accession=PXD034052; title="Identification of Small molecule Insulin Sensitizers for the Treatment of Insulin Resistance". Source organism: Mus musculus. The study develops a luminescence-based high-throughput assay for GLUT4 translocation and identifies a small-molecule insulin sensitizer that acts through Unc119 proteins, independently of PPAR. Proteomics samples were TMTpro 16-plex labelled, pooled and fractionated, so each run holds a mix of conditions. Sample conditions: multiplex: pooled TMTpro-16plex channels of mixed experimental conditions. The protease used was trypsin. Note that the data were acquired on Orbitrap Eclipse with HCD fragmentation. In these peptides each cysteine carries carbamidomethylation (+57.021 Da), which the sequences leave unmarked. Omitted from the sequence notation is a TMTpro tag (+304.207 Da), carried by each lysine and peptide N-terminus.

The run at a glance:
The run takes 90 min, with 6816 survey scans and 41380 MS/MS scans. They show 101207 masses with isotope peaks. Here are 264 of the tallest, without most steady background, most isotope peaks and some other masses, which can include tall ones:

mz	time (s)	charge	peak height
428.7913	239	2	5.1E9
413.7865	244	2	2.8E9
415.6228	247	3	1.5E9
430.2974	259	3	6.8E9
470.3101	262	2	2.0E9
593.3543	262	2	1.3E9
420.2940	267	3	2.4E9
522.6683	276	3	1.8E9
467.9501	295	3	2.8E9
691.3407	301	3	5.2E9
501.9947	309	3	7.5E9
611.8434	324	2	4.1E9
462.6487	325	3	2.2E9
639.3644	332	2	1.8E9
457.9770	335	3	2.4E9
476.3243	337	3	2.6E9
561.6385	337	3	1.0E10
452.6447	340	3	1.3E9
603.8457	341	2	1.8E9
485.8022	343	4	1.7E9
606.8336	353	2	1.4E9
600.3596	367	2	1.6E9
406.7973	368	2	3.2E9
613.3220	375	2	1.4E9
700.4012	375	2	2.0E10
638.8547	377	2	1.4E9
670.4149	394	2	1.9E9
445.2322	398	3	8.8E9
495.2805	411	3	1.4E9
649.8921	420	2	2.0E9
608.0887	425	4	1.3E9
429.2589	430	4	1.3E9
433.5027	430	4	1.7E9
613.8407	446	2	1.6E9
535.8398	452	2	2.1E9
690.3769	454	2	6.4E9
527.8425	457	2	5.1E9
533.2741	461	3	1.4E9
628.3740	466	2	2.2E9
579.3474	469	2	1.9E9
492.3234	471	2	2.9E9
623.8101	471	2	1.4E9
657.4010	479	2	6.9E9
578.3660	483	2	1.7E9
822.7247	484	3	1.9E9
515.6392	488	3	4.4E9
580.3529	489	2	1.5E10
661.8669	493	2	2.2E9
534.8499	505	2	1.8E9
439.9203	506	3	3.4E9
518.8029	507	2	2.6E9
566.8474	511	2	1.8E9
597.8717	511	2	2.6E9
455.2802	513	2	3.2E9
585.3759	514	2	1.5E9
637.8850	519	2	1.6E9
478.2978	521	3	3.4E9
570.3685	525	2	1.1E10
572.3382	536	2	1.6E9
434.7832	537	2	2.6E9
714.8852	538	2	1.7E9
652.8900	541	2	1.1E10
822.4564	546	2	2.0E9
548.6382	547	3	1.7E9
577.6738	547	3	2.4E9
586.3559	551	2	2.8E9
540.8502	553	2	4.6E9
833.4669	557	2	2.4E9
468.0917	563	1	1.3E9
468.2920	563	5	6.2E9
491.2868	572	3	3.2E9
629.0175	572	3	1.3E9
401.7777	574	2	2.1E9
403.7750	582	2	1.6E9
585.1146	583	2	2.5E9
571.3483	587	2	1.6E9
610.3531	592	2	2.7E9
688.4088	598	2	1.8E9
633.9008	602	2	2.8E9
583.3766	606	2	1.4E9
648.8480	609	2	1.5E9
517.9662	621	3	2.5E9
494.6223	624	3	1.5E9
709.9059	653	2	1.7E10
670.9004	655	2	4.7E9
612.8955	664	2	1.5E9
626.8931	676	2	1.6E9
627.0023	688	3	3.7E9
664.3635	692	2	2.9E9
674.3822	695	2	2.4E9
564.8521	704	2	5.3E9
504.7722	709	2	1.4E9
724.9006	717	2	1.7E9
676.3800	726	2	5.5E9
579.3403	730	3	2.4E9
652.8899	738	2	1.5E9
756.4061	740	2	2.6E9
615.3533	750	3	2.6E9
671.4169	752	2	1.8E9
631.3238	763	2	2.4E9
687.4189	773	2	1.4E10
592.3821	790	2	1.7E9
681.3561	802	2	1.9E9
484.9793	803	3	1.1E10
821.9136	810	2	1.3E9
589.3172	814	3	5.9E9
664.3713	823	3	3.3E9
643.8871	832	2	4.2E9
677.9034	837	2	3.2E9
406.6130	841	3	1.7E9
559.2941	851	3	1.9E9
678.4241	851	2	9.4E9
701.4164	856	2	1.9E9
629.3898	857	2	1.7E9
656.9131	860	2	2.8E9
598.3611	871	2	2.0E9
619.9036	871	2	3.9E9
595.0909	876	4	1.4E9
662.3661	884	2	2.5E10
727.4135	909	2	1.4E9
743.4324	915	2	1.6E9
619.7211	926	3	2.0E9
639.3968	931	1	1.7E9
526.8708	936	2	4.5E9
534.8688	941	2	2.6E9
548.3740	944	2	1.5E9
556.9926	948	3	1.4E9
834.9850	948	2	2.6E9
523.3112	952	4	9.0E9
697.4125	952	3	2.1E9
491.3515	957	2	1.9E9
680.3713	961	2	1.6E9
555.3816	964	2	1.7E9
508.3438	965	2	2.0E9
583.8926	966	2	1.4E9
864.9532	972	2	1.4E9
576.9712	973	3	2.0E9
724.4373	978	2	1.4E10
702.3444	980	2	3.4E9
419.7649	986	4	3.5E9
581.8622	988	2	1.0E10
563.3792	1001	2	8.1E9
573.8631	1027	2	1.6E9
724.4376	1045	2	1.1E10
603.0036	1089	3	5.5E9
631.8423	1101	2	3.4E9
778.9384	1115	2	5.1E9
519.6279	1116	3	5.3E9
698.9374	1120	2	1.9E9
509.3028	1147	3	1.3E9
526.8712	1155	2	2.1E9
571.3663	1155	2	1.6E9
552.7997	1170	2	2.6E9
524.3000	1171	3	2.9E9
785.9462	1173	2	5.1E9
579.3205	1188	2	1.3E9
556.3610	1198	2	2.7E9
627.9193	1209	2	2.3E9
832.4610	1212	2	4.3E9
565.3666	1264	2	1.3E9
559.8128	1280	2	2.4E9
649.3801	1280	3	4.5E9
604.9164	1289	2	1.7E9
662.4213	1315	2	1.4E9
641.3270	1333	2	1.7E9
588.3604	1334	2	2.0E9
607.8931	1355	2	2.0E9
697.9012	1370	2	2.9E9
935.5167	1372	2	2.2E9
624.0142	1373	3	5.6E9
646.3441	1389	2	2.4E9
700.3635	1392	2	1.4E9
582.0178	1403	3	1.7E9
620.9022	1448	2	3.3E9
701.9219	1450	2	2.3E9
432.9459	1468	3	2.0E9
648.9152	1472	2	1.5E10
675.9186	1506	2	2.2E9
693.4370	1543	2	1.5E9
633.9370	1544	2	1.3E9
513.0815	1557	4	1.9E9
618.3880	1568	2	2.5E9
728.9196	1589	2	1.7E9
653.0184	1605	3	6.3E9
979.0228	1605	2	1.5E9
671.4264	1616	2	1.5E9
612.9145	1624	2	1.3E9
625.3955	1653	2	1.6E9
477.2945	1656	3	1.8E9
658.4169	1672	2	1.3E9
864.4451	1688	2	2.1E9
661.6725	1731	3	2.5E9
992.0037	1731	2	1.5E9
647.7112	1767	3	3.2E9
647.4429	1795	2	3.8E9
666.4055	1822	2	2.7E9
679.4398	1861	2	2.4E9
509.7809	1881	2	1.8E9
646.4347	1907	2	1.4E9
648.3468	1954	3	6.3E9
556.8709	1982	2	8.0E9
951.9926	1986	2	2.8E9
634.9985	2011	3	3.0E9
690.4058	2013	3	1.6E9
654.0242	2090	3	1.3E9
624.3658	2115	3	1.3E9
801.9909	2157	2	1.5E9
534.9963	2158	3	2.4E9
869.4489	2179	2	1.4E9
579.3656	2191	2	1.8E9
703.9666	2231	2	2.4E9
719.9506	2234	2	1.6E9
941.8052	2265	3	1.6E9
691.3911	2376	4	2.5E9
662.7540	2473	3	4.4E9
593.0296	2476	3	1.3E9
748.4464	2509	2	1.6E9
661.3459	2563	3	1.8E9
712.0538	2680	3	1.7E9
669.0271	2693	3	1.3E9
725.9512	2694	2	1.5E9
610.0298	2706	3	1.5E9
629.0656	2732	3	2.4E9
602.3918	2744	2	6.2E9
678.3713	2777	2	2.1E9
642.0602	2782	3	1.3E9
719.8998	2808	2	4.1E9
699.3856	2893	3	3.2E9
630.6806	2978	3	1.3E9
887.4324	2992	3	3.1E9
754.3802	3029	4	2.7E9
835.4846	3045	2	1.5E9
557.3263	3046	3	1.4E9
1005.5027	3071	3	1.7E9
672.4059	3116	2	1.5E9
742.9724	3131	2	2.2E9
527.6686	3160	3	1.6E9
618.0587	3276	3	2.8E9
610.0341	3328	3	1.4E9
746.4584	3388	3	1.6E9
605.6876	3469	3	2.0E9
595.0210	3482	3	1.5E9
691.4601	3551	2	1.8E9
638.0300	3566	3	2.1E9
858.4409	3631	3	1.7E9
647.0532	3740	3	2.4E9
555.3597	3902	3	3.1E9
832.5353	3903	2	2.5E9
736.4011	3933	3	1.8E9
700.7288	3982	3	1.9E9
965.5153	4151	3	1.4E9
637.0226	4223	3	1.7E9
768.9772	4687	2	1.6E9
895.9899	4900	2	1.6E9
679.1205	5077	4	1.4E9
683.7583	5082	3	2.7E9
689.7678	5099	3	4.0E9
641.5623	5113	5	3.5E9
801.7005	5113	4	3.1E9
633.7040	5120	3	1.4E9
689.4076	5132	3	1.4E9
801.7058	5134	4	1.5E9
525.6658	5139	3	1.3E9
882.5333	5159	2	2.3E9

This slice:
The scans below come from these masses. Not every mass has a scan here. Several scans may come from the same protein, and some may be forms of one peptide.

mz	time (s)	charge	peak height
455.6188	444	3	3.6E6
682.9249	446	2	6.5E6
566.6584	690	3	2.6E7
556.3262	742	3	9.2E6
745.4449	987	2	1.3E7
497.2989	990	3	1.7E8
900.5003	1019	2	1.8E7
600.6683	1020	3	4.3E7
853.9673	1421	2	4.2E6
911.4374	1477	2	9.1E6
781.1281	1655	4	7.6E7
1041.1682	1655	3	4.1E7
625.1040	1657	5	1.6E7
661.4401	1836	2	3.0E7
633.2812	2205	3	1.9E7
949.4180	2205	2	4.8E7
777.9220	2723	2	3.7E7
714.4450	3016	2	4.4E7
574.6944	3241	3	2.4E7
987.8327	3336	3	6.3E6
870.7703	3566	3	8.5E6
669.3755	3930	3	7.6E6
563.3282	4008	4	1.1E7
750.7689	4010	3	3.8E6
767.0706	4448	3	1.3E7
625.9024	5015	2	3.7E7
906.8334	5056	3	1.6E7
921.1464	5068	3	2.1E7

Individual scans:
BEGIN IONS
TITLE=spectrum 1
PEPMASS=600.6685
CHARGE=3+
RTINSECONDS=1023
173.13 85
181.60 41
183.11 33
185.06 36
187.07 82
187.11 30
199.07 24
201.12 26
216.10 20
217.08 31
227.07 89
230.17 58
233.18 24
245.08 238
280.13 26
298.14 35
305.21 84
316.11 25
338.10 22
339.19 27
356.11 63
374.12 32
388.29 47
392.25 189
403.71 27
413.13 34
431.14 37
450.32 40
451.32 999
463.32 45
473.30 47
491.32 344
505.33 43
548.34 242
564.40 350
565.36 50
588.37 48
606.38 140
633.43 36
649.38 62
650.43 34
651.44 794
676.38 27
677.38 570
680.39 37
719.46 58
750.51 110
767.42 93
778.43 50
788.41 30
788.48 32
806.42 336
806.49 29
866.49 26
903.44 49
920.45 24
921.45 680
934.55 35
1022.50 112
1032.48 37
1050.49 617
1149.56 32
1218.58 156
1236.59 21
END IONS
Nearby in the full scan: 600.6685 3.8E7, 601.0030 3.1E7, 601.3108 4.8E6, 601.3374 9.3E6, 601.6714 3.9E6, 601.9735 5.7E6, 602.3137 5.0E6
Fragment matches: 451.32 = y1 +K, 564.40 = y2 +I, 651.44 = y3 +S, 750.51 = y4 +V, 392.25 = b1 +S, 491.32 = b2 +V, 548.34 = b3 +G, 677.38 = b4 +E, 806.42 = b5 +E, 921.45 = b6 +D, 1050.49 = b7 +E, 1149.56 = b8 +V, 1236.59 = b9 +S, 633.43 = y3-H2O, 473.30 = b2-H2O, 788.41 = b5-H2O, 903.44 = b6-H2O, 1032.48 = b7-H2O, 1218.58 = b9-H2O, 463.32 = a2, 649.38 = a4, 778.43 = a5, 1022.50 = a7, 173.13 = internal-SI-CO, 183.11 = internal-SI-H2O, 187.07 = internal-GE, 187.11 = internal-VS, 201.12 = internal-SI, 217.08 = internal-ED-CO, 227.07 = internal-ED-H2O, 245.08 = internal-ED, 316.11 = internal-GEE, 356.11 = internal-EED-H2O, 374.12 = internal-EED, 431.14 = internal-GEED, 305.21 = intact tag
Candidates:
1. SVGEEDEVSIK - almost certain

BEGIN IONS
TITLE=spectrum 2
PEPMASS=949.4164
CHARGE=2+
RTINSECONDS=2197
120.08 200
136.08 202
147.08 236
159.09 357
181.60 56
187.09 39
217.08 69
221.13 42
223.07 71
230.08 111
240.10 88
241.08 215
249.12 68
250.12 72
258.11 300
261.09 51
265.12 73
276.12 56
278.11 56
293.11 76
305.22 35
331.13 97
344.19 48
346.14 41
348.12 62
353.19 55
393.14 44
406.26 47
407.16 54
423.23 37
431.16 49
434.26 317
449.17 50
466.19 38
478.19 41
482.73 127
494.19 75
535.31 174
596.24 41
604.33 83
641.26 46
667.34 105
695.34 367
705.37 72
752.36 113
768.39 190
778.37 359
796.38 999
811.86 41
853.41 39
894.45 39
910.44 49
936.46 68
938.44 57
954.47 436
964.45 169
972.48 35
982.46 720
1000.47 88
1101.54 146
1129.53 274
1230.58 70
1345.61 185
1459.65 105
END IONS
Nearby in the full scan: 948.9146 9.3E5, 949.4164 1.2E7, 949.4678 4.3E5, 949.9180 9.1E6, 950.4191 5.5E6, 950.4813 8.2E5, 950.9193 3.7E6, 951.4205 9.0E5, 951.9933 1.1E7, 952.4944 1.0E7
Fragment matches: 147.08 = y1 +Q, 276.12 = y2 +E, 434.26 = b1 +E, 535.31 = b2 +T, 695.34 = b3 +C, 796.38 = b4 +T, 982.46 = b5 +W, 1129.53 = b6 +F, 1230.58 = b7 +T, 1345.61 = b8 +D, 1459.65 = b9 +N, 258.11 = y2-H2O, 778.37 = b4-H2O, 964.45 = b5-H2O, 406.26 = a1, 667.34 = a3, 768.39 = a4, 954.47 = a5, 1101.54 = a6, 217.08 = internal-TD, 221.13 = internal-FT-CO, 230.08 = internal-DN, 249.12 = internal-FT, 250.12 = internal-NY-CO, 265.12 = internal-YE-CO, 278.11 = internal-NY, 293.11 = internal-YE, 331.13 = internal-TDN, 393.14 = internal-DNY, 407.16 = internal-NYE, 478.19 = internal-FTDN, 494.19 = internal-TDNY, 120.08 = F immonium, 136.08 = Y immonium, 159.09 = W immonium, 305.22 = intact tag
Candidates:
1. ETCTWFTDNYEQ - almost certain

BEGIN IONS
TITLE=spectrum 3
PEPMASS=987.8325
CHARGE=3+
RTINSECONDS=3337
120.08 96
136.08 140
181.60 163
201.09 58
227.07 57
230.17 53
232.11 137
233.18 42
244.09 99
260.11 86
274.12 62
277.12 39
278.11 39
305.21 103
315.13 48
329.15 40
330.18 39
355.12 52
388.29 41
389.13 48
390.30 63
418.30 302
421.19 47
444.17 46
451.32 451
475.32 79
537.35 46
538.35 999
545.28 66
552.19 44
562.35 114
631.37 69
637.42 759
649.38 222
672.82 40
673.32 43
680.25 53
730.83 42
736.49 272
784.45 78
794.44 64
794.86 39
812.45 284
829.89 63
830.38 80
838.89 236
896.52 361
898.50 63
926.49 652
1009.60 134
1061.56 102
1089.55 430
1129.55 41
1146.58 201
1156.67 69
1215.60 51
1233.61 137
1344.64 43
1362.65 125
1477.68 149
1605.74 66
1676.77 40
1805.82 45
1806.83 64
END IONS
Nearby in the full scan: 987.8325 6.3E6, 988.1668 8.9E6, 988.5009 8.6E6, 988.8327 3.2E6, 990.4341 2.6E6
Fragment matches: 451.32 = y1 +K, 538.35 = y2 +S, 637.42 = y3 +V, 736.49 = y4 +V, 896.52 = y5 +C, 1009.60 = y6 +L, 1156.67 = y7 +F, 418.30 = b1 +I, 475.32 = b2 +G, 562.35 = b3 +S, 649.38 = b4 +S, 812.45 = b5 +Y, 926.49 = b6 +N, 1089.55 = b7 +Y, 1146.58 = b8 +G, 1233.61 = b9 +S, 1362.65 = b10 +E, 1477.68 = b11 +D, 1605.74 = b12 +Q, 1676.77 = b13 +A, 1805.82 = b14 +E, 631.37 = b4-H2O, 794.44 = b5-H2O, 1129.55 = b8-NH3, 1215.60 = b9-H2O, 1344.64 = b10-H2O, 390.30 = a1, 784.45 = a5, 898.50 = a6, 1061.56 = a7, 201.09 = internal-AE, 232.11 = internal-CV-CO, 244.09 = internal-DQ, 260.11 = internal-CV, 274.12 = internal-LC, 277.12 = internal-EF, 278.11 = internal-YN, 315.13 = internal-DQA, 329.15 = internal-QAE, 389.13 = internal-GSED, 421.19 = internal-FLC, 444.17 = internal-EDQA, 120.08 = F immonium, 136.08 = Y immonium, 305.21 = intact tag, 1806.83 = b14 13C
Candidates:
1. IGSSYNYGSEDQAEFLCVVSK - almost certain

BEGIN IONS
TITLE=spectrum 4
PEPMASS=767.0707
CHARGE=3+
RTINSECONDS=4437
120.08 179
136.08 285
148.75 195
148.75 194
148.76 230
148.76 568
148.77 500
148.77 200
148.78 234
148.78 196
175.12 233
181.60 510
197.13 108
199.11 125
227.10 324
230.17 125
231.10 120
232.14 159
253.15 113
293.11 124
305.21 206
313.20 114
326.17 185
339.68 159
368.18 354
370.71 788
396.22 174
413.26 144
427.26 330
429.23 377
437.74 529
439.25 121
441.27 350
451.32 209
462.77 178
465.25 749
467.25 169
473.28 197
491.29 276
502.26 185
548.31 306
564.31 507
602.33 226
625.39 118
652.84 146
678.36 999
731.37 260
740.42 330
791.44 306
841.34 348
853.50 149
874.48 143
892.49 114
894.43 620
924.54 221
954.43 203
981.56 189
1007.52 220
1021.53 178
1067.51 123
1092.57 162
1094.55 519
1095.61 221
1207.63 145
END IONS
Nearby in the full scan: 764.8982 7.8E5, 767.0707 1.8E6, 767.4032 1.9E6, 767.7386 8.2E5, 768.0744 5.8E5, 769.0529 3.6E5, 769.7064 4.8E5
Fragment matches: 175.12 = y1 +R, 232.14 = y2 +G, 473.28 = y4 +QL, 602.33 = y5 +E, 731.37 = y6 +E, 894.43 = y7 +Y, 1007.52 = y8 +L, 1094.55 = y9 +S, 1207.63 = y10 +L, 465.25 = b1 +C, 564.31 = b2 +V, 678.36 = b3 +N, 791.44 = b4 +L, 892.49 = b5 +T, 1021.53 = b6 +E, 1092.57 = b7 +A, 874.48 = b5-H2O, 136.08 = Y immonium, 305.21 = intact tag
Candidates:
1. CVNLTEALSLYEEQLGR - almost certain

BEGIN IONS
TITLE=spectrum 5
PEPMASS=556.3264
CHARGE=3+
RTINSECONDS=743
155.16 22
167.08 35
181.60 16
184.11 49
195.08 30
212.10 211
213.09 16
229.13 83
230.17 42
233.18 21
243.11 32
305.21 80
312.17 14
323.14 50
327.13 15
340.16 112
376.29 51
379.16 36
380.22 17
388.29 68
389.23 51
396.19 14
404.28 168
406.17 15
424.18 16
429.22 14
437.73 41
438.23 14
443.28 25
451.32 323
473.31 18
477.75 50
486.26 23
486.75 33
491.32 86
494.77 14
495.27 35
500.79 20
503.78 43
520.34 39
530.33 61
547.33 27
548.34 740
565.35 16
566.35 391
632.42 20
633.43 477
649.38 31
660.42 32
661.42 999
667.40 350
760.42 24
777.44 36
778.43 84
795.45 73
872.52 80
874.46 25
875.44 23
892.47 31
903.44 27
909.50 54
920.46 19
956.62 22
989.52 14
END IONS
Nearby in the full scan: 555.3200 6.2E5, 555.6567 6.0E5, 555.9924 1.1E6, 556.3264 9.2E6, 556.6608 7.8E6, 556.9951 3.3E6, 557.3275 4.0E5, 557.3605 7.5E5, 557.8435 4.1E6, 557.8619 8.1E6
Fragment matches: 451.32 = y1 +K, 566.35 = y2 +D, 667.40 = y3 +T, 795.45 = y4 +Q, 909.50 = y5 +N, 503.78 = y6++ +P, 404.28 = b1 +V, 491.32 = b2 +S, 548.34 = b3 +G, 661.42 = b4 +L, 872.52 = b6 +PN, 649.38 = y3-H2O, 777.44 = y4-H2O, 778.43 = y4-NH3, 389.23 = y4-H2O++, 892.47 = y5-NH3, 989.52 = y6-NH3, 494.77 = y6-H2O++, 495.27 = y6-NH3++, 473.31 = b2-H2O, 530.33 = b3-H2O, 376.29 = a1, 520.34 = a3, 633.43 = a4, 184.11 = internal-PN-CO, 212.10 = internal-PN, 243.11 = internal-NQ, 340.16 = internal-PNQ, 305.21 = intact tag
Candidates:
1. VSGLPNQTDK - almost certain

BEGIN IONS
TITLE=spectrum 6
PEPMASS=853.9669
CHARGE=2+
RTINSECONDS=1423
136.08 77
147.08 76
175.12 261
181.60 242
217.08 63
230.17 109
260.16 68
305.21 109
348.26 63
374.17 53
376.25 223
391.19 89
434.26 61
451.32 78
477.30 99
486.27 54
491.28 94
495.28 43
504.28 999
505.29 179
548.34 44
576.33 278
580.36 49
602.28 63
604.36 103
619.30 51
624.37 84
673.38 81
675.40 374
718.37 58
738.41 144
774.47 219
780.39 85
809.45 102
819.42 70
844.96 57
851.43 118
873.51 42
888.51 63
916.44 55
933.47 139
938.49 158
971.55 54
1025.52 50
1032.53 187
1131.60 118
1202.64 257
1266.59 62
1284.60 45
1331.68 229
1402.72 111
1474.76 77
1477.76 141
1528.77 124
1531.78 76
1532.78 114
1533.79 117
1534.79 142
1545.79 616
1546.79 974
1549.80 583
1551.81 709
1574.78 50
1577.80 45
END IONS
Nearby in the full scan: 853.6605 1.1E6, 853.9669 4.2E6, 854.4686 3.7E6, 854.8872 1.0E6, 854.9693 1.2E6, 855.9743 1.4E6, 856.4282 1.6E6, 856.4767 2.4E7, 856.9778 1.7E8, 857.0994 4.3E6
Fragment matches: 175.12 = y1 +R, 391.19 = y3 +SE, 504.28 = y4 +I, 619.30 = y5 +D, 718.37 = y6 +V, 819.42 = y7 +T, 933.47 = y8 +N, 1032.53 = y9 +V, 1131.60 = y10 +V, 1202.64 = y11 +A, 1331.68 = y12 +E, 376.25 = b1 +A, 505.29 = b2 +E, 576.33 = b3 +A, 675.40 = b4 +V, 774.47 = b5 +V, 888.51 = b6 +N, 374.17 = y3-NH3, 486.27 = y4-H2O, 602.28 = y5-NH3, 916.44 = y8-NH3, 971.55 = b7-H2O, 348.26 = a1, 477.30 = a2, 548.34 = a3, 844.96 = p-H2O++, 217.08 = internal-SE, 305.21 = intact tag
Candidates:
1. AEAVVNTVDISER - almost certain

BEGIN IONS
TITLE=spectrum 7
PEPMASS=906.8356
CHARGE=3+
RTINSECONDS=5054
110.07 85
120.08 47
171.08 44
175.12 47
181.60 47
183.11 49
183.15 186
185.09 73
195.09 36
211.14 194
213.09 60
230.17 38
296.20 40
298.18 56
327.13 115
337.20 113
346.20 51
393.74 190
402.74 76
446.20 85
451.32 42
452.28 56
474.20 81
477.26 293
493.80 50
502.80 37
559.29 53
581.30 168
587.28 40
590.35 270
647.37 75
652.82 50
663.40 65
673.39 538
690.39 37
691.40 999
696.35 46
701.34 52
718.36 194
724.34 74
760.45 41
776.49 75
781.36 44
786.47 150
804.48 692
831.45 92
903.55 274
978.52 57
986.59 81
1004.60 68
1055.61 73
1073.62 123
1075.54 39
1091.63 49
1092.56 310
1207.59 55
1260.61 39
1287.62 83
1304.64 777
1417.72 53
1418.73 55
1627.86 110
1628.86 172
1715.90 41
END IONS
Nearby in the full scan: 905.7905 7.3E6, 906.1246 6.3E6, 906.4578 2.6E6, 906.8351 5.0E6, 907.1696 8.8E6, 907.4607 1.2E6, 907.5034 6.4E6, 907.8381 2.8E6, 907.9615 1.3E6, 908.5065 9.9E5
Fragment matches: 175.12 = y1 +R, 581.30 = y5, 718.36 = y6 +H, 831.45 = y7 +L, 978.52 = y8 +F, 1092.56 = y9 +N, 1207.59 = y10 +D, 1304.64 = y11 +P, 652.82 = y11++, 1417.72 = y12 +I, 1627.86 = y14 +PL, 477.26 = b2 +GD, 590.35 = b3 +L, 691.40 = b4 +T, 804.48 = b5 +I, 903.55 = b6 +V, 1004.60 = b7 +T, 1091.63 = b8 +S, 701.34 = y6-NH3, 1075.54 = y9-NH3, 1287.62 = y11-NH3, 673.39 = b4-H2O, 786.47 = b5-H2O, 986.59 = b7-H2O, 1073.62 = b8-H2O, 663.40 = a4, 776.49 = a5, 183.15 = internal-PL-CO, 185.09 = internal-SP, 195.09 = internal-HG, 211.14 = internal-PL, 213.09 = internal-PD, 298.18 = internal-SPL, 327.13 = internal-PDN, 474.20 = internal-PDNF, 587.28 = internal-PDNFL, 724.34 = internal-PDNFLH, 110.07 = H immonium, 120.08 = F immonium, 1418.73 = y12 13C, 1628.86 = y14 13C
Candidates:
1. GDLTIVTSPLIPDNFLHGFTTR - almost certain

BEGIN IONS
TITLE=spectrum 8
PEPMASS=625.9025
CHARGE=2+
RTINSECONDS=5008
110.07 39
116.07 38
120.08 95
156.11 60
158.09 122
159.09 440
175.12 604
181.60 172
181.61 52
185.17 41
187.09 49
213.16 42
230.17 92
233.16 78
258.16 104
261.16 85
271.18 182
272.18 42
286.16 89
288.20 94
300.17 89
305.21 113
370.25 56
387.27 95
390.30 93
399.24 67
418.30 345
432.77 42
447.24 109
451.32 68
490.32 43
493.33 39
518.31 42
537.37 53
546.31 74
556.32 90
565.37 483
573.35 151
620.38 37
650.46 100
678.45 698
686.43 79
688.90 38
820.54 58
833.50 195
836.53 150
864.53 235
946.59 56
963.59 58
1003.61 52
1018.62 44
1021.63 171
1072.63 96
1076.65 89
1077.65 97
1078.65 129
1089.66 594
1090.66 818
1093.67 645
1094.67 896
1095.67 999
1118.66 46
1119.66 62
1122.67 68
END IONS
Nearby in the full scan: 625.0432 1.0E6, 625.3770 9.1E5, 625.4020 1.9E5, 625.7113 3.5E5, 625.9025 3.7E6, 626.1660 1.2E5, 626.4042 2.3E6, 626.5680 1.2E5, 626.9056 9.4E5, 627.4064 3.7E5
Fragment matches: 175.12 = y1 +R, 288.20 = y2 +L, 387.27 = y3 +V, 573.35 = y4 +W, 686.43 = y5 +I, 833.50 = y6 +F, 418.30 = b1 +L, 565.37 = b2 +F, 678.45 = b3 +I, 864.53 = b4 +W, 963.59 = b5 +V, 158.09 = y1-NH3, 271.18 = y2-NH3, 370.25 = y3-NH3, 556.32 = y4-NH3, 390.30 = a1, 537.37 = a2, 650.46 = a3, 836.53 = a4, 399.24 = internal-IWV, 447.24 = internal-FIW, 546.31 = internal-FIWV, 120.08 = F immonium, 159.09 = W immonium, 305.21 = intact tag
Candidates:
1. LFIWVLR - almost certain

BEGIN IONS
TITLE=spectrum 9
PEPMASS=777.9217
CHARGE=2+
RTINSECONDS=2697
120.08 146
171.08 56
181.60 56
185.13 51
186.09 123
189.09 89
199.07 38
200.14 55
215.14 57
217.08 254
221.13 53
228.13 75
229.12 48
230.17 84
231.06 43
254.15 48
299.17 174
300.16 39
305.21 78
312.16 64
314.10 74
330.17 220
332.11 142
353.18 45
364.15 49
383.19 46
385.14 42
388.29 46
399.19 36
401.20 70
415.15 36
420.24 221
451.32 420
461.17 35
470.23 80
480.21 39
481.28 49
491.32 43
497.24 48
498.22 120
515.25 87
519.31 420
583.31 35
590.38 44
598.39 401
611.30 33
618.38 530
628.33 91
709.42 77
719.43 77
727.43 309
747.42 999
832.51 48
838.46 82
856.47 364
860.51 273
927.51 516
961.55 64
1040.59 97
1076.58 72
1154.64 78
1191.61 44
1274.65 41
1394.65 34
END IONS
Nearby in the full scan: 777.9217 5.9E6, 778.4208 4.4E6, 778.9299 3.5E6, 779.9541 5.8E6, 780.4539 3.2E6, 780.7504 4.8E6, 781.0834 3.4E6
Fragment matches: none
Candidates: not identified

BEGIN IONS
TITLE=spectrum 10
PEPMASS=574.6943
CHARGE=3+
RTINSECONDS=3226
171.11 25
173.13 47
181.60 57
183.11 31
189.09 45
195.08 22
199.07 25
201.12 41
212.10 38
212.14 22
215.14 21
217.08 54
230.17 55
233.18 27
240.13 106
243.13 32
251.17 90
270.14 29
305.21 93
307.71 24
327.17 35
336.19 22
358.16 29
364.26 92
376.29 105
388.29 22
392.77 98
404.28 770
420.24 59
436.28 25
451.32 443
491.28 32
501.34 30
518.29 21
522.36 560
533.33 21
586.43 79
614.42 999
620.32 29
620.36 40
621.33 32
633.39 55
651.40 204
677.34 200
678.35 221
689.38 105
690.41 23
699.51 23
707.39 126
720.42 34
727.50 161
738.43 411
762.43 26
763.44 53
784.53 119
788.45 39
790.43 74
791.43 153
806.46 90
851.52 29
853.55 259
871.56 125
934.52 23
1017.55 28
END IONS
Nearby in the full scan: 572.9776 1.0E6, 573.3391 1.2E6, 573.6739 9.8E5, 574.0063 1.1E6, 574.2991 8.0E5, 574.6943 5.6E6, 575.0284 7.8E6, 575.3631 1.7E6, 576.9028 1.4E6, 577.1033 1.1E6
Fragment matches: 451.32 = y1 +K, 522.36 = y2 +A, 651.40 = y3 +E, 738.43 = y4 +S, 851.52 = y5 +L, 404.28 = b1 +V, 501.34 = b2 +P, 614.42 = b3 +L, 727.50 = b4 +I, 784.53 = b5 +G, 871.56 = b6 +S, 633.39 = y3-H2O, 720.42 = y4-H2O, 853.55 = b6-H2O, 376.29 = a1, 586.43 = a3, 699.51 = a4, 171.11 = internal-IG, 173.13 = internal-SL-CO, 183.11 = internal-SL-H2O, 189.09 = internal-SE-CO, 199.07 = internal-SE-H2O, 201.12 = internal-SL, 217.08 = internal-SE, 305.21 = intact tag
Candidates:
1. VPLIGSLSEAK - almost certain

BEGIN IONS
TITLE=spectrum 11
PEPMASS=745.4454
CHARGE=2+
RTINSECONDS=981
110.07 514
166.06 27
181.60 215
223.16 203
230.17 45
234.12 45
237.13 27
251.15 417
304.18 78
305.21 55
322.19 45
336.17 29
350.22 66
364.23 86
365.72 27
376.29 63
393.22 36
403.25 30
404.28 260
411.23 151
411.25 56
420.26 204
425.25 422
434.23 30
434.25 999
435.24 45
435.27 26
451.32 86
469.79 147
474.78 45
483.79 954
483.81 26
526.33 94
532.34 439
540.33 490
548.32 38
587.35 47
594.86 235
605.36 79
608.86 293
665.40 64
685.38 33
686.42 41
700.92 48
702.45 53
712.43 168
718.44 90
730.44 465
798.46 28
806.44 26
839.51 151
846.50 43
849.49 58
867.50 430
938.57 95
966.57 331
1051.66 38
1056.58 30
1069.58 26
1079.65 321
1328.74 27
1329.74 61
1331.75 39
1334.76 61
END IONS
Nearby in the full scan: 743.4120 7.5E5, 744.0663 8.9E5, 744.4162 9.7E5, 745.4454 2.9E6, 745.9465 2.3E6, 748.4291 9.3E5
Fragment matches: 411.23 = y4, 404.28 = b1 +V, 532.34 = b2 +Q, 730.44 = b4 +PT, 867.50 = b5 +H, 434.25 = b5++, 966.57 = b6 +V, 483.79 = b6++, 1079.65 = b7 +I, 540.33 = b7++, 608.86 = b8++ +H, 665.40 = b9++ +L, 700.92 = b10++ +A, 393.22 = y4-H2O, 1069.58 = y10-NH3, 712.43 = b4-H2O, 849.49 = b5-H2O, 425.25 = b5-H2O++, 474.78 = b6-H2O++, 376.29 = a1, 702.45 = a4, 839.51 = a5, 938.57 = a6, 1051.66 = a7, 223.16 = internal-IH-CO, 237.13 = internal-HV, 251.15 = internal-IH, 322.19 = internal-HLA, 336.17 = internal-PTH, 350.22 = internal-HVI, 364.23 = internal-IHL, 435.24 = internal-PTHV, 435.27 = internal-IHLA, 548.32 = internal-PTHVI, 685.38 = internal-PTHVIH, 110.07 = H immonium, 305.21 = intact tag
Candidates:
1. VQPTHVIHLAA - almost certain

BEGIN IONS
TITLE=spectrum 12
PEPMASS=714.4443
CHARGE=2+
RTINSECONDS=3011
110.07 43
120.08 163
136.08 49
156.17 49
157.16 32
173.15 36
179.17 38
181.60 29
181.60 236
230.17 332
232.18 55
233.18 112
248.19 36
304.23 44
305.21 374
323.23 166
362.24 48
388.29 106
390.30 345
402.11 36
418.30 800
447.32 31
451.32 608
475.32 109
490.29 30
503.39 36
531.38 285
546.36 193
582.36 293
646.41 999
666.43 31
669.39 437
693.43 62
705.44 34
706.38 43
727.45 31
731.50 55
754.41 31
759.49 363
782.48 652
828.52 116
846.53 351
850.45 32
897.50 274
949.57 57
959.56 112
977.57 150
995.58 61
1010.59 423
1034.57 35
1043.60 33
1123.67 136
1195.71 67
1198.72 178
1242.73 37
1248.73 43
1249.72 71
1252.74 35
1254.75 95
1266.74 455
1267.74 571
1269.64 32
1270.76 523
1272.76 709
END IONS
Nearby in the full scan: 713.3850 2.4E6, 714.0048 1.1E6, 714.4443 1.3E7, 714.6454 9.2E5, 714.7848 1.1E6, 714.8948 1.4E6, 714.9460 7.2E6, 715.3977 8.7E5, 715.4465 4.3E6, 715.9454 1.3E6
Fragment matches: 451.32 = y1 +K, 582.36 = y2 +M, 669.39 = y3 +S, 782.48 = y4 +L, 897.50 = y5 +D, 1010.59 = y6 +L, 418.30 = b1 +I, 531.38 = b2 +L, 646.41 = b3 +D, 759.49 = b4 +L, 846.53 = b5 +S, 977.57 = b6 +M, 828.52 = b5-H2O, 959.56 = b6-H2O, 390.30 = a1, 503.39 = a2, 731.50 = a4, 949.57 = a6, 705.44 = p-H2O++, 305.21 = intact tag
Candidates:
1. ILDLSMK - almost certain

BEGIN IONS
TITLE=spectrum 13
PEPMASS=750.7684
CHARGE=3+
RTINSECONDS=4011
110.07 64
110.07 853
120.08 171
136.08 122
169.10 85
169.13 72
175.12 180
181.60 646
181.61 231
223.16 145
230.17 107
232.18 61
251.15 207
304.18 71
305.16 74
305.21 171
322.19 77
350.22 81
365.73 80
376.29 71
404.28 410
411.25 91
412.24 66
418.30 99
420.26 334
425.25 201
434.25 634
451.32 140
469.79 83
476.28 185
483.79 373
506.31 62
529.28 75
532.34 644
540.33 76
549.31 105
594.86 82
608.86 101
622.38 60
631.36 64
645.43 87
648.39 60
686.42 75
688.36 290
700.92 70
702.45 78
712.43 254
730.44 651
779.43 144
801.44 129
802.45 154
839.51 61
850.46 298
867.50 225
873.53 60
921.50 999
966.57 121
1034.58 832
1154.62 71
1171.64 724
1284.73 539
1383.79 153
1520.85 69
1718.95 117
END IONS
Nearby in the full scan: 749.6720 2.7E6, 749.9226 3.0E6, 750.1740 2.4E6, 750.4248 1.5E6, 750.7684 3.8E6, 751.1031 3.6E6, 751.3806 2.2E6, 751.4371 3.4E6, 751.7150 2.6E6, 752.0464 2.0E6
Compared with scan 11, this peptide measures about 760.41 Da heavier. Recurring here: scan 11's b4, b5, b5++, b6, b6++, b7++, b8++ and b10++. Moved by the same mass: scan 11's y4 to 1171.64 (y11 here).
Fragment matches: 175.12 = y1 +R, 322.19 = y2 +F, 549.31 = y5 +GGL, 648.39 = y6 +V, 779.43 = y7 +M, 850.46 = y8 +A, 921.50 = y9 +A, 1034.58 = y10 +L, 1171.64 = y11 +H, 1284.73 = y12 +I, 1383.79 = y13 +V, 1520.85 = y14 +H, 1718.95 = y16 +PT, 404.28 = b1 +V, 532.34 = b2 +Q, 730.44 = b4 +PT, 867.50 = b5 +H, 434.25 = b5++, 966.57 = b6 +V, 483.79 = b6++, 540.33 = b7++ +I, 608.86 = b8++ +H, 700.92 = b10++ +LA, 304.18 = y2-H2O, 305.16 = y2-NH3, 631.36 = y6-NH3, 1154.62 = y11-NH3, 802.45 = y15-H2O++, 712.43 = b4-H2O, 425.25 = b5-H2O++, 376.29 = a1, 702.45 = a4, 839.51 = a5, 223.16 = internal-IH-CO, 251.15 = internal-IH, 350.22 = internal-HVI, 110.07 = H immonium, 120.08 = F immonium, 305.21 = intact tag
Candidates:
1. VQPTHVIHLAAMVGGLFR - almost certain

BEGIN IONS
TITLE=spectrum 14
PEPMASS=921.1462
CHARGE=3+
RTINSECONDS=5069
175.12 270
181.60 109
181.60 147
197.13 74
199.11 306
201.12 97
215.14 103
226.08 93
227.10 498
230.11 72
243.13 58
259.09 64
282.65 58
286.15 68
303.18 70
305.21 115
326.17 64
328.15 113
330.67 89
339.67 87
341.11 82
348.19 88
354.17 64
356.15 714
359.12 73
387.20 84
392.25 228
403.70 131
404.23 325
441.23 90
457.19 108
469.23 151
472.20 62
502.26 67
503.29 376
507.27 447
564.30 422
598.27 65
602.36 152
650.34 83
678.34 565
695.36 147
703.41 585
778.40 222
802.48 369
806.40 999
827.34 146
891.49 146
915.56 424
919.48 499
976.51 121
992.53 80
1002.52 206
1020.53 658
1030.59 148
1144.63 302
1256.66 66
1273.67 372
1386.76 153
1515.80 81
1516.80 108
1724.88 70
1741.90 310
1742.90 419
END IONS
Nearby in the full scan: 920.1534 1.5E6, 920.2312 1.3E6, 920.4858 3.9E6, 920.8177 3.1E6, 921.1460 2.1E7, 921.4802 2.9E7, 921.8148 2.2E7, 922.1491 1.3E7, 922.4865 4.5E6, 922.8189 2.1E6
Fragment matches: 175.12 = y1 +R, 303.18 = y2 +Q, 404.23 = y3 +T, 503.29 = y4 +V, 602.36 = y5 +V, 703.41 = y6 +T, 802.48 = y7 +V, 915.56 = y8 +L, 1030.59 = y9 +D, 1144.63 = y10 +N, 1273.67 = y11 +E, 1386.76 = y12 +I, 1515.80 = y13 +E, 1741.90 = y15 +PE, 392.25 = b1 +S, 507.27 = b2 +D, 564.30 = b3 +G, 678.34 = b4 +N, 806.40 = b5 +Q, 919.48 = b6 +L, 1020.53 = b7 +T, 286.15 = y2-NH3, 387.20 = y3-NH3, 1256.66 = y11-NH3, 1724.88 = y15-NH3, 1002.52 = b7-H2O, 650.34 = a4, 778.40 = a5, 891.49 = a6, 992.53 = a7, 197.13 = internal-LT-H2O, 199.11 = internal-TP, 201.12 = internal-VT, 215.14 = internal-LT, 227.10 = internal-PE, 230.11 = internal-TQ, 243.13 = internal-EI, 259.09 = internal-EE, 328.15 = internal-TPE, 341.11 = internal-END-H2O, 356.15 = internal-PEE, 359.12 = internal-END, 441.23 = internal-LTPE, 457.19 = internal-TPEE, 469.23 = internal-PEEI, 472.20 = internal-IEND, 598.27 = internal-PEEIE, 305.21 = intact tag, 1516.80 = y13 13C, 1742.90 = y15 13C
Candidates:
1. SDGNQLTPEEIENDLVTVVTQR - almost certain

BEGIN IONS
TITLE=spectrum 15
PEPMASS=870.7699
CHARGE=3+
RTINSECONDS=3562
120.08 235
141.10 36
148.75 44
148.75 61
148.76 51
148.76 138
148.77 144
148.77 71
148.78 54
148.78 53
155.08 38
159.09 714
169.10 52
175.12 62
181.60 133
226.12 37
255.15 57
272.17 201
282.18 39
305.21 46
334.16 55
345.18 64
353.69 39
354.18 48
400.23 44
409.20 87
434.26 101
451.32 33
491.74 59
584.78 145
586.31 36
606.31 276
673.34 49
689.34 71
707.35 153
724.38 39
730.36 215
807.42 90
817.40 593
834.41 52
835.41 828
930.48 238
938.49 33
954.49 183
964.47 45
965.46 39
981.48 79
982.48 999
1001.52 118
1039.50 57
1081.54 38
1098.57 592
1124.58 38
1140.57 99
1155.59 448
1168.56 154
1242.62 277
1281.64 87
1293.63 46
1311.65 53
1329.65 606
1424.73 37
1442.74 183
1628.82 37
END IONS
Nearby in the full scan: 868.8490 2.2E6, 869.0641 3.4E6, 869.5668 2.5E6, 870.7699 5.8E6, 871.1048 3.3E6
Fragment matches: 175.12 = y1 +R, 272.17 = y2 +P, 400.23 = y3 +Q, 586.31 = y4 +W, 673.34 = y5 +S, 730.36 = y6 +G, 817.40 = y7 +S, 409.20 = y7++, 930.48 = y8 +L, 1001.52 = y9 +A, 1098.57 = y10 +P, 1155.59 = y11 +G, 1242.62 = y12 +S, 1329.65 = y13 +S, 1442.74 = y14 +L, 1628.82 = y15 +W, 434.26 = b1 +E, 606.31 = b3 +GD, 707.35 = b4 +T, 835.41 = b5 +Q, 982.48 = b6 +F, 1168.56 = b7 +W, 1281.64 = b8 +L, 255.15 = y2-NH3, 1081.54 = y10-NH3, 1311.65 = y13-H2O, 1424.73 = y14-H2O, 689.34 = b4-H2O, 964.47 = b6-H2O, 965.46 = b6-NH3, 807.42 = a5, 954.49 = a6, 1140.57 = a7, 141.10 = internal-PA-CO, 155.08 = internal-GP, 169.10 = internal-PA, 226.12 = internal-QP, 282.18 = internal-PAL, 334.16 = internal-FW, 345.18 = internal-LSSG, 120.08 = F immonium, 159.09 = W immonium, 305.21 = intact tag
Candidates:
1. EGDTQFWLSSGPALSGSWQPR - almost certain

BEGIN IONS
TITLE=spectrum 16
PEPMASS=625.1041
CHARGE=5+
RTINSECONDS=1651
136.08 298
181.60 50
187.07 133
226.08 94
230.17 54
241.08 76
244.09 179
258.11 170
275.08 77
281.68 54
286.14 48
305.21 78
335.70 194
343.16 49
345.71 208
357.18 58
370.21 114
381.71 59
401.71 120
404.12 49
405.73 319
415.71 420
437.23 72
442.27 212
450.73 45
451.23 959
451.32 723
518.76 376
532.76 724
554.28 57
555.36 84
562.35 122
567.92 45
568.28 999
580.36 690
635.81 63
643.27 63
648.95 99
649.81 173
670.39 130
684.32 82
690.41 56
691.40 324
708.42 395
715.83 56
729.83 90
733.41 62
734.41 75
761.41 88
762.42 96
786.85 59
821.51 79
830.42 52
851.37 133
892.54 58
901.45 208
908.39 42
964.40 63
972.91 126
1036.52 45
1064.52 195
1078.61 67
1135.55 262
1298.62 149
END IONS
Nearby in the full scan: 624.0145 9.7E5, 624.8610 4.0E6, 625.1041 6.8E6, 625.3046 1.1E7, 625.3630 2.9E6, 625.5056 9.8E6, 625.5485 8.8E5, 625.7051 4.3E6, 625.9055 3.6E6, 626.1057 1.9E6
Fragment matches: 451.32 = y1 +K, 580.36 = y2 +E, 708.42 = y3 +Q, 821.51 = y4 +I, 892.54 = y5 +A, 1078.61 = y7 +GE, 442.27 = b1 +H, 555.36 = b2 +I, 670.39 = b3 +D, 335.70 = b3++, 830.42 = b4 +C, 415.71 = b4++, 901.45 = b5 +A, 451.23 = b5++, 1064.52 = b6 +Y, 532.76 = b6++, 1135.55 = b7 +A, 568.28 = b7++, 1298.62 = b8 +Y, 649.81 = b8++, 729.83 = b9++ +C, 786.85 = b10++ +N, 851.37 = b11++ +E, 908.39 = b12++ +N, 972.91 = b13++ +E, 562.35 = y2-H2O, 281.68 = y2-H2O++, 690.41 = y3-H2O, 691.40 = y3-NH3, 345.71 = y3-H2O++, 964.40 = b13-NH3++, 1036.52 = a6, 187.07 = internal-GE, 226.08 = internal-NE-H2O, 244.09 = internal-NE, 258.11 = internal-QE, 275.08 = internal-CN, 286.14 = internal-EVG, 343.16 = internal-NEV, 357.18 = internal-VGEA, 404.12 = internal-CNE, 136.08 = Y immonium, 305.21 = intact tag
Candidates:
1. HIDCAYAYCNENEVGEAIQEK - almost certain

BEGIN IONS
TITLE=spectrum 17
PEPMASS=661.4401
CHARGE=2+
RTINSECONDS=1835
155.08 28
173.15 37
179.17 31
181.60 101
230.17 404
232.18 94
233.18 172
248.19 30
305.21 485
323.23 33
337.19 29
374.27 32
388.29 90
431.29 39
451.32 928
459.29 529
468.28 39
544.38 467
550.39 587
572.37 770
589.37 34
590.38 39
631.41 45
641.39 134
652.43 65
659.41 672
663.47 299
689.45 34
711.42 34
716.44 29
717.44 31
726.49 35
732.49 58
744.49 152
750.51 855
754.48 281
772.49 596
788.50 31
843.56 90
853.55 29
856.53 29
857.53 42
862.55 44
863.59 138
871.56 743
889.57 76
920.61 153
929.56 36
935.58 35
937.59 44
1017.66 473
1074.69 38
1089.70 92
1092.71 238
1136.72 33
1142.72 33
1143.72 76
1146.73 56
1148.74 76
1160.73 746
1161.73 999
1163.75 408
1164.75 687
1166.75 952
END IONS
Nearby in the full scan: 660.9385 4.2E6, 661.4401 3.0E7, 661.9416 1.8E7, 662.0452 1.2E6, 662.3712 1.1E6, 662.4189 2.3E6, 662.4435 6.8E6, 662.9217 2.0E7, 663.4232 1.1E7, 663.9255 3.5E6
Fragment matches: 451.32 = y1 +K, 550.39 = y2 +V, 663.47 = y3 +L, 750.51 = y4 +S, 863.59 = y5 +I, 920.61 = y6 +G, 459.29 = b2 +PG, 572.37 = b3 +I, 659.41 = b4 +S, 772.49 = b5 +L, 871.56 = b6 +V, 732.49 = y4-H2O, 641.39 = b4-H2O, 754.48 = b5-H2O, 853.55 = b6-H2O, 374.27 = a1, 431.29 = a2, 544.38 = a3, 631.41 = a4, 744.49 = a5, 843.56 = a6, 652.43 = p-H2O++, 305.21 = intact tag
Candidates:
1. PGISLVK - almost certain

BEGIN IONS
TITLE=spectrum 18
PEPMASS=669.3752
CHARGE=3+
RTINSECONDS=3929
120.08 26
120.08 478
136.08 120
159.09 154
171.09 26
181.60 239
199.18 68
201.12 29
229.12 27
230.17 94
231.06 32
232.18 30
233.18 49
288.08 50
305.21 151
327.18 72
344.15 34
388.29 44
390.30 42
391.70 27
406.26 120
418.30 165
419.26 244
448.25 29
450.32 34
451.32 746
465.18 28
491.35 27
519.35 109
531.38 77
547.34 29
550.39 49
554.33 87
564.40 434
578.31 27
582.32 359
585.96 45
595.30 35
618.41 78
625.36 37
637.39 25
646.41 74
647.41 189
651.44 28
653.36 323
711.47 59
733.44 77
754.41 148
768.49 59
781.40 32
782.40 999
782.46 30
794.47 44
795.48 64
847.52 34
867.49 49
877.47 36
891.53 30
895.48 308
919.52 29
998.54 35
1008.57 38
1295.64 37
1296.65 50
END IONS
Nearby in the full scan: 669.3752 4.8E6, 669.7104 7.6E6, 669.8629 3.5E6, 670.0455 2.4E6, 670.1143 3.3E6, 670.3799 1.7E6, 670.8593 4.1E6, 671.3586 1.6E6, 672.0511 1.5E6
Fragment matches: 451.32 = y1 +K, 564.40 = y2 +L, 711.47 = y3 +F, 768.49 = y4 +G, 998.54 = y6 +DD, 419.26 = b1 +N, 582.32 = b2 +Y, 653.36 = b3 +A, 782.40 = b4 +E, 895.48 = b5 +L, 1008.57 = b6 +L, 1295.64 = b9 +DDG, 877.47 = b5-H2O, 554.33 = a2, 625.36 = a3, 754.41 = a4, 867.49 = a5, 201.12 = internal-LD-CO, 229.12 = internal-LD, 231.06 = internal-DD, 288.08 = internal-DDG, 344.15 = internal-LDD, 120.08 = F immonium, 136.08 = Y immonium, 305.21 = intact tag, 1296.65 = b9 13C
Candidates:
1. NYAELLDDGFLK - almost certain

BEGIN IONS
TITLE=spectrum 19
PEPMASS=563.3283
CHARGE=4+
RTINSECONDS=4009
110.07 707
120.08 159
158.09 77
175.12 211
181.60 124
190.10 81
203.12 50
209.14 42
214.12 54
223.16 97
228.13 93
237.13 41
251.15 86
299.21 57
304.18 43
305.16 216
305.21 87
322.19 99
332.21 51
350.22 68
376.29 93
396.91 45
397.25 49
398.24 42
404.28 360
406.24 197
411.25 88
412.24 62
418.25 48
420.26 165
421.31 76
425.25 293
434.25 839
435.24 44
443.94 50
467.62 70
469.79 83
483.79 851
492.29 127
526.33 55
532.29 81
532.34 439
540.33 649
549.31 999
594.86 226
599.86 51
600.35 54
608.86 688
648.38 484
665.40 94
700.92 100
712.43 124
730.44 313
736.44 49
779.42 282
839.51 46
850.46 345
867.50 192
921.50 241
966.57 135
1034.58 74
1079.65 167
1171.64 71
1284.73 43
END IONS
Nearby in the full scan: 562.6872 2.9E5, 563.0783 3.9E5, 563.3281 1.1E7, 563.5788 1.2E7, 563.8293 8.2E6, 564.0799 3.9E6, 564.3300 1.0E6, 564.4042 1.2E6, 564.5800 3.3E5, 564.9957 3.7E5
The same neutral mass as scan 13, at another charge and at about the same time. Shared peaks include that scan's y5, y6, y7, y8, y9, y10, y11 and y12.
Fragment matches: 175.12 = y1 +R, 322.19 = y2 +F, 492.29 = y4 +GL, 549.31 = y5 +G, 648.38 = y6 +V, 779.42 = y7 +M, 850.46 = y8 +A, 921.50 = y9 +A, 1034.58 = y10 +L, 1171.64 = y11 +H, 1284.73 = y12 +I, 404.28 = b1 +V, 532.34 = b2 +Q, 730.44 = b4 +PT, 867.50 = b5 +H, 434.25 = b5++, 966.57 = b6 +V, 483.79 = b6++, 1079.65 = b7 +I, 540.33 = b7++, 608.86 = b8++ +H, 406.24 = b8+++, 665.40 = b9++ +L, 443.94 = b9+++, 700.92 = b10++ +A, 467.62 = b10+++, 736.44 = b11++ +A, 158.09 = y1-NH3, 304.18 = y2-H2O, 305.16 = y2-NH3, 418.25 = y3-NH3, 532.29 = y5-NH3, 712.43 = b4-H2O, 425.25 = b5-H2O++, 599.86 = b8-H2O++, 600.35 = b8-NH3++, 376.29 = a1, 839.51 = a5, 209.14 = internal-HV-CO, 214.12 = internal-VGG, 223.16 = internal-IH-CO, 228.13 = internal-GGL, 237.13 = internal-HV, 251.15 = internal-IH, 350.22 = internal-HVI, 435.24 = internal-PTHV, 110.07 = H immonium, 120.08 = F immonium, 305.21 = intact tag
Candidates:
1. VQPTHVIHLAAMVGGLFR - almost certain

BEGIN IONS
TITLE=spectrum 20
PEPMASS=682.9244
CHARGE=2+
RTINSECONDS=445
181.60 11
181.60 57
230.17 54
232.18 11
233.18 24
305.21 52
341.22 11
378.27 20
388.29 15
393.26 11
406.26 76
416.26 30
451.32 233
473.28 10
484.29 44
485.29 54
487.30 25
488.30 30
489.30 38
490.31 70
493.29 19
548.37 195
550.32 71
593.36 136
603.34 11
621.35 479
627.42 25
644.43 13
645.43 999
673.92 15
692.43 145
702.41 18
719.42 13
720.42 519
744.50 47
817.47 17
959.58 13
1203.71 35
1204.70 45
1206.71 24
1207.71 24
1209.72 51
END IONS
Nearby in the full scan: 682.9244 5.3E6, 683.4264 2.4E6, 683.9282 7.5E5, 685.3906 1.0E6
Fragment matches: 451.32 = y1 +K, 548.37 = y2 +P, 645.43 = y3 +P, 744.50 = y4 +V, 959.58 = y7 +SGA, 406.26 = b1 +T, 493.29 = b2 +S, 550.32 = b3 +G, 621.35 = b4 +A, 720.42 = b5 +V, 817.47 = b6 +P, 627.42 = y3-H2O, 603.34 = b4-H2O, 702.41 = b5-H2O, 378.27 = a1, 593.36 = a4, 692.43 = a5, 673.92 = p-H2O++, 305.21 = intact tag
Candidates:
1. TSGAVPPK - almost certain

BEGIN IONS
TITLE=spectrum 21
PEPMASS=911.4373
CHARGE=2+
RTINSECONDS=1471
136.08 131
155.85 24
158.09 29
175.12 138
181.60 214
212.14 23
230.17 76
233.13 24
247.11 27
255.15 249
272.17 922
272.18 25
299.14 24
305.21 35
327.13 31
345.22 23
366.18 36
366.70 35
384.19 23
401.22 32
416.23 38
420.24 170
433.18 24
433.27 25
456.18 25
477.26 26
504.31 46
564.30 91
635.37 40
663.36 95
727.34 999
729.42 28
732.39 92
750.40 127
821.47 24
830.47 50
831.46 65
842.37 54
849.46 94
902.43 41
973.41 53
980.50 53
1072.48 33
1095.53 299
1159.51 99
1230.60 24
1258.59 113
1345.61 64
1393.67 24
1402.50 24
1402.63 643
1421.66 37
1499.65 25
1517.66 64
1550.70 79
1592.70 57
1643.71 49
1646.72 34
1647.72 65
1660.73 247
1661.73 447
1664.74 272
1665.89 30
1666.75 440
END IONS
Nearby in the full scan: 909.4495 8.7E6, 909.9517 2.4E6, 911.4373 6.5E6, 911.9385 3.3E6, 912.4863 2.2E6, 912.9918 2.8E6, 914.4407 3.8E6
Fragment matches: 175.12 = y1 +R, 272.17 = y2 +P, 401.22 = y3 +E, 727.34 = y5 +YY, 842.37 = y6 +D, 973.41 = y7 +M, 1072.48 = y8 +V, 1159.51 = y9 +S, 1345.61 = y11 +SV, 1402.63 = y12 +G, 420.24 = b1 +D, 477.26 = b2 +G, 564.30 = b3 +S, 663.36 = b4 +V, 750.40 = b5 +S, 849.46 = b6 +V, 980.50 = b7 +M, 1095.53 = b8 +D, 1258.59 = b9 +Y, 1421.66 = b10 +Y, 1550.70 = b11 +E, 158.09 = y1-NH3, 255.15 = y2-NH3, 384.19 = y3-NH3, 732.39 = b5-H2O, 831.46 = b6-H2O, 635.37 = a4, 821.47 = a6, 1230.60 = a9, 1393.67 = a10, 902.43 = p-H2O++, 299.14 = internal-YY-CO, 327.13 = internal-YY, 433.18 = internal-SVMD, 456.18 = internal-YYE, 136.08 = Y immonium, 305.21 = intact tag
Candidates:
1. DGSVSVMDYYEPR - almost certain

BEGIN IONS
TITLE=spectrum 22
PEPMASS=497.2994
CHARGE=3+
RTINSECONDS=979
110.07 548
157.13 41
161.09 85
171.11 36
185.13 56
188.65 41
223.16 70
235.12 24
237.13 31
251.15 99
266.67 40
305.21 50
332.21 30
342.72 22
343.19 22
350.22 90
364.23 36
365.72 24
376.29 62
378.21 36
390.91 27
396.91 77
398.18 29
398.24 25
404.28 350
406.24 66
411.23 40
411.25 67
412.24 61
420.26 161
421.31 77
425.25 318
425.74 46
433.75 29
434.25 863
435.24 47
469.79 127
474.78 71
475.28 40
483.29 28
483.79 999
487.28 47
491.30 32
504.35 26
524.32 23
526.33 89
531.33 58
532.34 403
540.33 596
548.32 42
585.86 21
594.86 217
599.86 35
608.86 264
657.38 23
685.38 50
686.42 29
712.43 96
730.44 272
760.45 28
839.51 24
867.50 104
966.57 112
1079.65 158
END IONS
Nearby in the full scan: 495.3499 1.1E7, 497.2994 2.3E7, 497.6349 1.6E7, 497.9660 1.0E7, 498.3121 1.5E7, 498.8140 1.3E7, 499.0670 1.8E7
Same neutral mass as scan 11, at another charge and at about the same time. Recurring here: scan 11's b5, b5++, b6, b6++, b7, b7++, b8++ and y4.
Fragment matches: 161.09 = y2 +AA, 411.23 = y4 +HL, 524.32 = y5 +I, 760.45 = y7 +HV, 404.28 = b1 +V, 532.34 = b2 +Q, 730.44 = b4 +PT, 867.50 = b5 +H, 434.25 = b5++, 966.57 = b6 +V, 483.79 = b6++, 1079.65 = b7 +I, 540.33 = b7++, 608.86 = b8++ +H, 712.43 = b4-H2O, 425.25 = b5-H2O++, 425.74 = b5-NH3++, 474.78 = b6-H2O++, 475.28 = b6-NH3++, 531.33 = b7-H2O++, 599.86 = b8-H2O++, 376.29 = a1, 504.35 = a2, 839.51 = a5, 491.30 = p-H2O+++, 157.13 = internal-LA-CO, 185.13 = internal-LA, 223.16 = internal-IH-CO, 237.13 = internal-HV, 251.15 = internal-IH, 350.22 = internal-HVI, 364.23 = internal-IHL, 435.24 = internal-PTHV, 487.28 = internal-HVIH, 548.32 = internal-PTHVI, 685.38 = internal-PTHVIH, 110.07 = H immonium, 305.21 = intact tag
Candidates:
1. VQPTHVIHLAA - almost certain

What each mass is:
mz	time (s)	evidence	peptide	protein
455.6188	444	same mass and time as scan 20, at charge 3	TSGAVPPK	Anapc2
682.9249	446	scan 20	TSGAVPPK	Anapc2
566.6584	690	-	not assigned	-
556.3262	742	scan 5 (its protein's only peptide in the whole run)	VSGLPNQTDK	Disp1 (rests on one peptide)
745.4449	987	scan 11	VQPTHVIHLAA	Gfus
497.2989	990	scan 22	VQPTHVIHLAA	Gfus
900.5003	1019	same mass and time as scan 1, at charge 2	SVGEEDEVSIK	Gfus
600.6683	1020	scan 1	SVGEEDEVSIK	Gfus
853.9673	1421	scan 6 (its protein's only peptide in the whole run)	AEAVVNTVDISER	Ftsj3 (rests on one peptide)
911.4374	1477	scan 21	DGSVSVMDYYEPR	Cd109
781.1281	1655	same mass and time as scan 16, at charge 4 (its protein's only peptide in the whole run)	HIDCAYAYCNENEVGEAIQEK	Akr1b8 (rests on one peptide)
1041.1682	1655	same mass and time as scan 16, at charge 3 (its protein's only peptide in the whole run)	HIDCAYAYCNENEVGEAIQEK	Akr1b8 (rests on one peptide)
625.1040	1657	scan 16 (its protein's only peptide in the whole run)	HIDCAYAYCNENEVGEAIQEK	Akr1b8 (rests on one peptide)
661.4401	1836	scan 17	PGISLVK	Col6a1
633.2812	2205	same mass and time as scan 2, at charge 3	ETCTWFTDNYEQ	Gfus
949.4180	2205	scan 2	ETCTWFTDNYEQ	Gfus
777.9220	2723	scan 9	not assigned	-
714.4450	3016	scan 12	ILDLSMK	Sms
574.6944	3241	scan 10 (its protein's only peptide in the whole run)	VPLIGSLSEAK	Qpctl (rests on one peptide)
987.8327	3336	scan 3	IGSSYNYGSEDQAEFLCVVSK	Kctd17
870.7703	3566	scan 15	EGDTQFWLSSGPALSGSWQPR	Cd109
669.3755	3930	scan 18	NYAELLDDGFLK	Col6a1
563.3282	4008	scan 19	VQPTHVIHLAAMVGGLFR	Gfus
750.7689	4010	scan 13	VQPTHVIHLAAMVGGLFR	Gfus
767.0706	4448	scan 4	CVNLTEALSLYEEQLGR	Sms
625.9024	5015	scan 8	LFIWVLR	Gfus
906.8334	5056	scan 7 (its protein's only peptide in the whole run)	GDLTIVTSPLIPDNFLHGFTTR	Lacc1 (rests on one peptide)
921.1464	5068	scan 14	SDGNQLTPEEIENDLVTVVTQR	Cd109

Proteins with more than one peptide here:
- Scans 1, 2, 8, 11, 13, 19 and 22: 5 peptides of GDP-L-fucose synthase (Gfus, P23591). These scans cover residues 61-78, 226-232, 243-253 and 307-318 of its 321 residues.
- Scans 4 and 12: 2 peptides of Spermine synthase (Sms, P97355). These scans cover residues 298-304 and 318-334 of its 366 residues.
- Scans 14, 15 and 21: 3 peptides of CD109 antigen (Cd109, Q8R422). These scans cover residues 380-401, 1120-1140 and 1376-1388 of its 1442 residues.
- Scans 17 and 18: 2 peptides of Collagen alpha-1(VI) chain (Col6a1, Q04857). These scans cover residues 781-787 and 789-800 of its 1025 residues.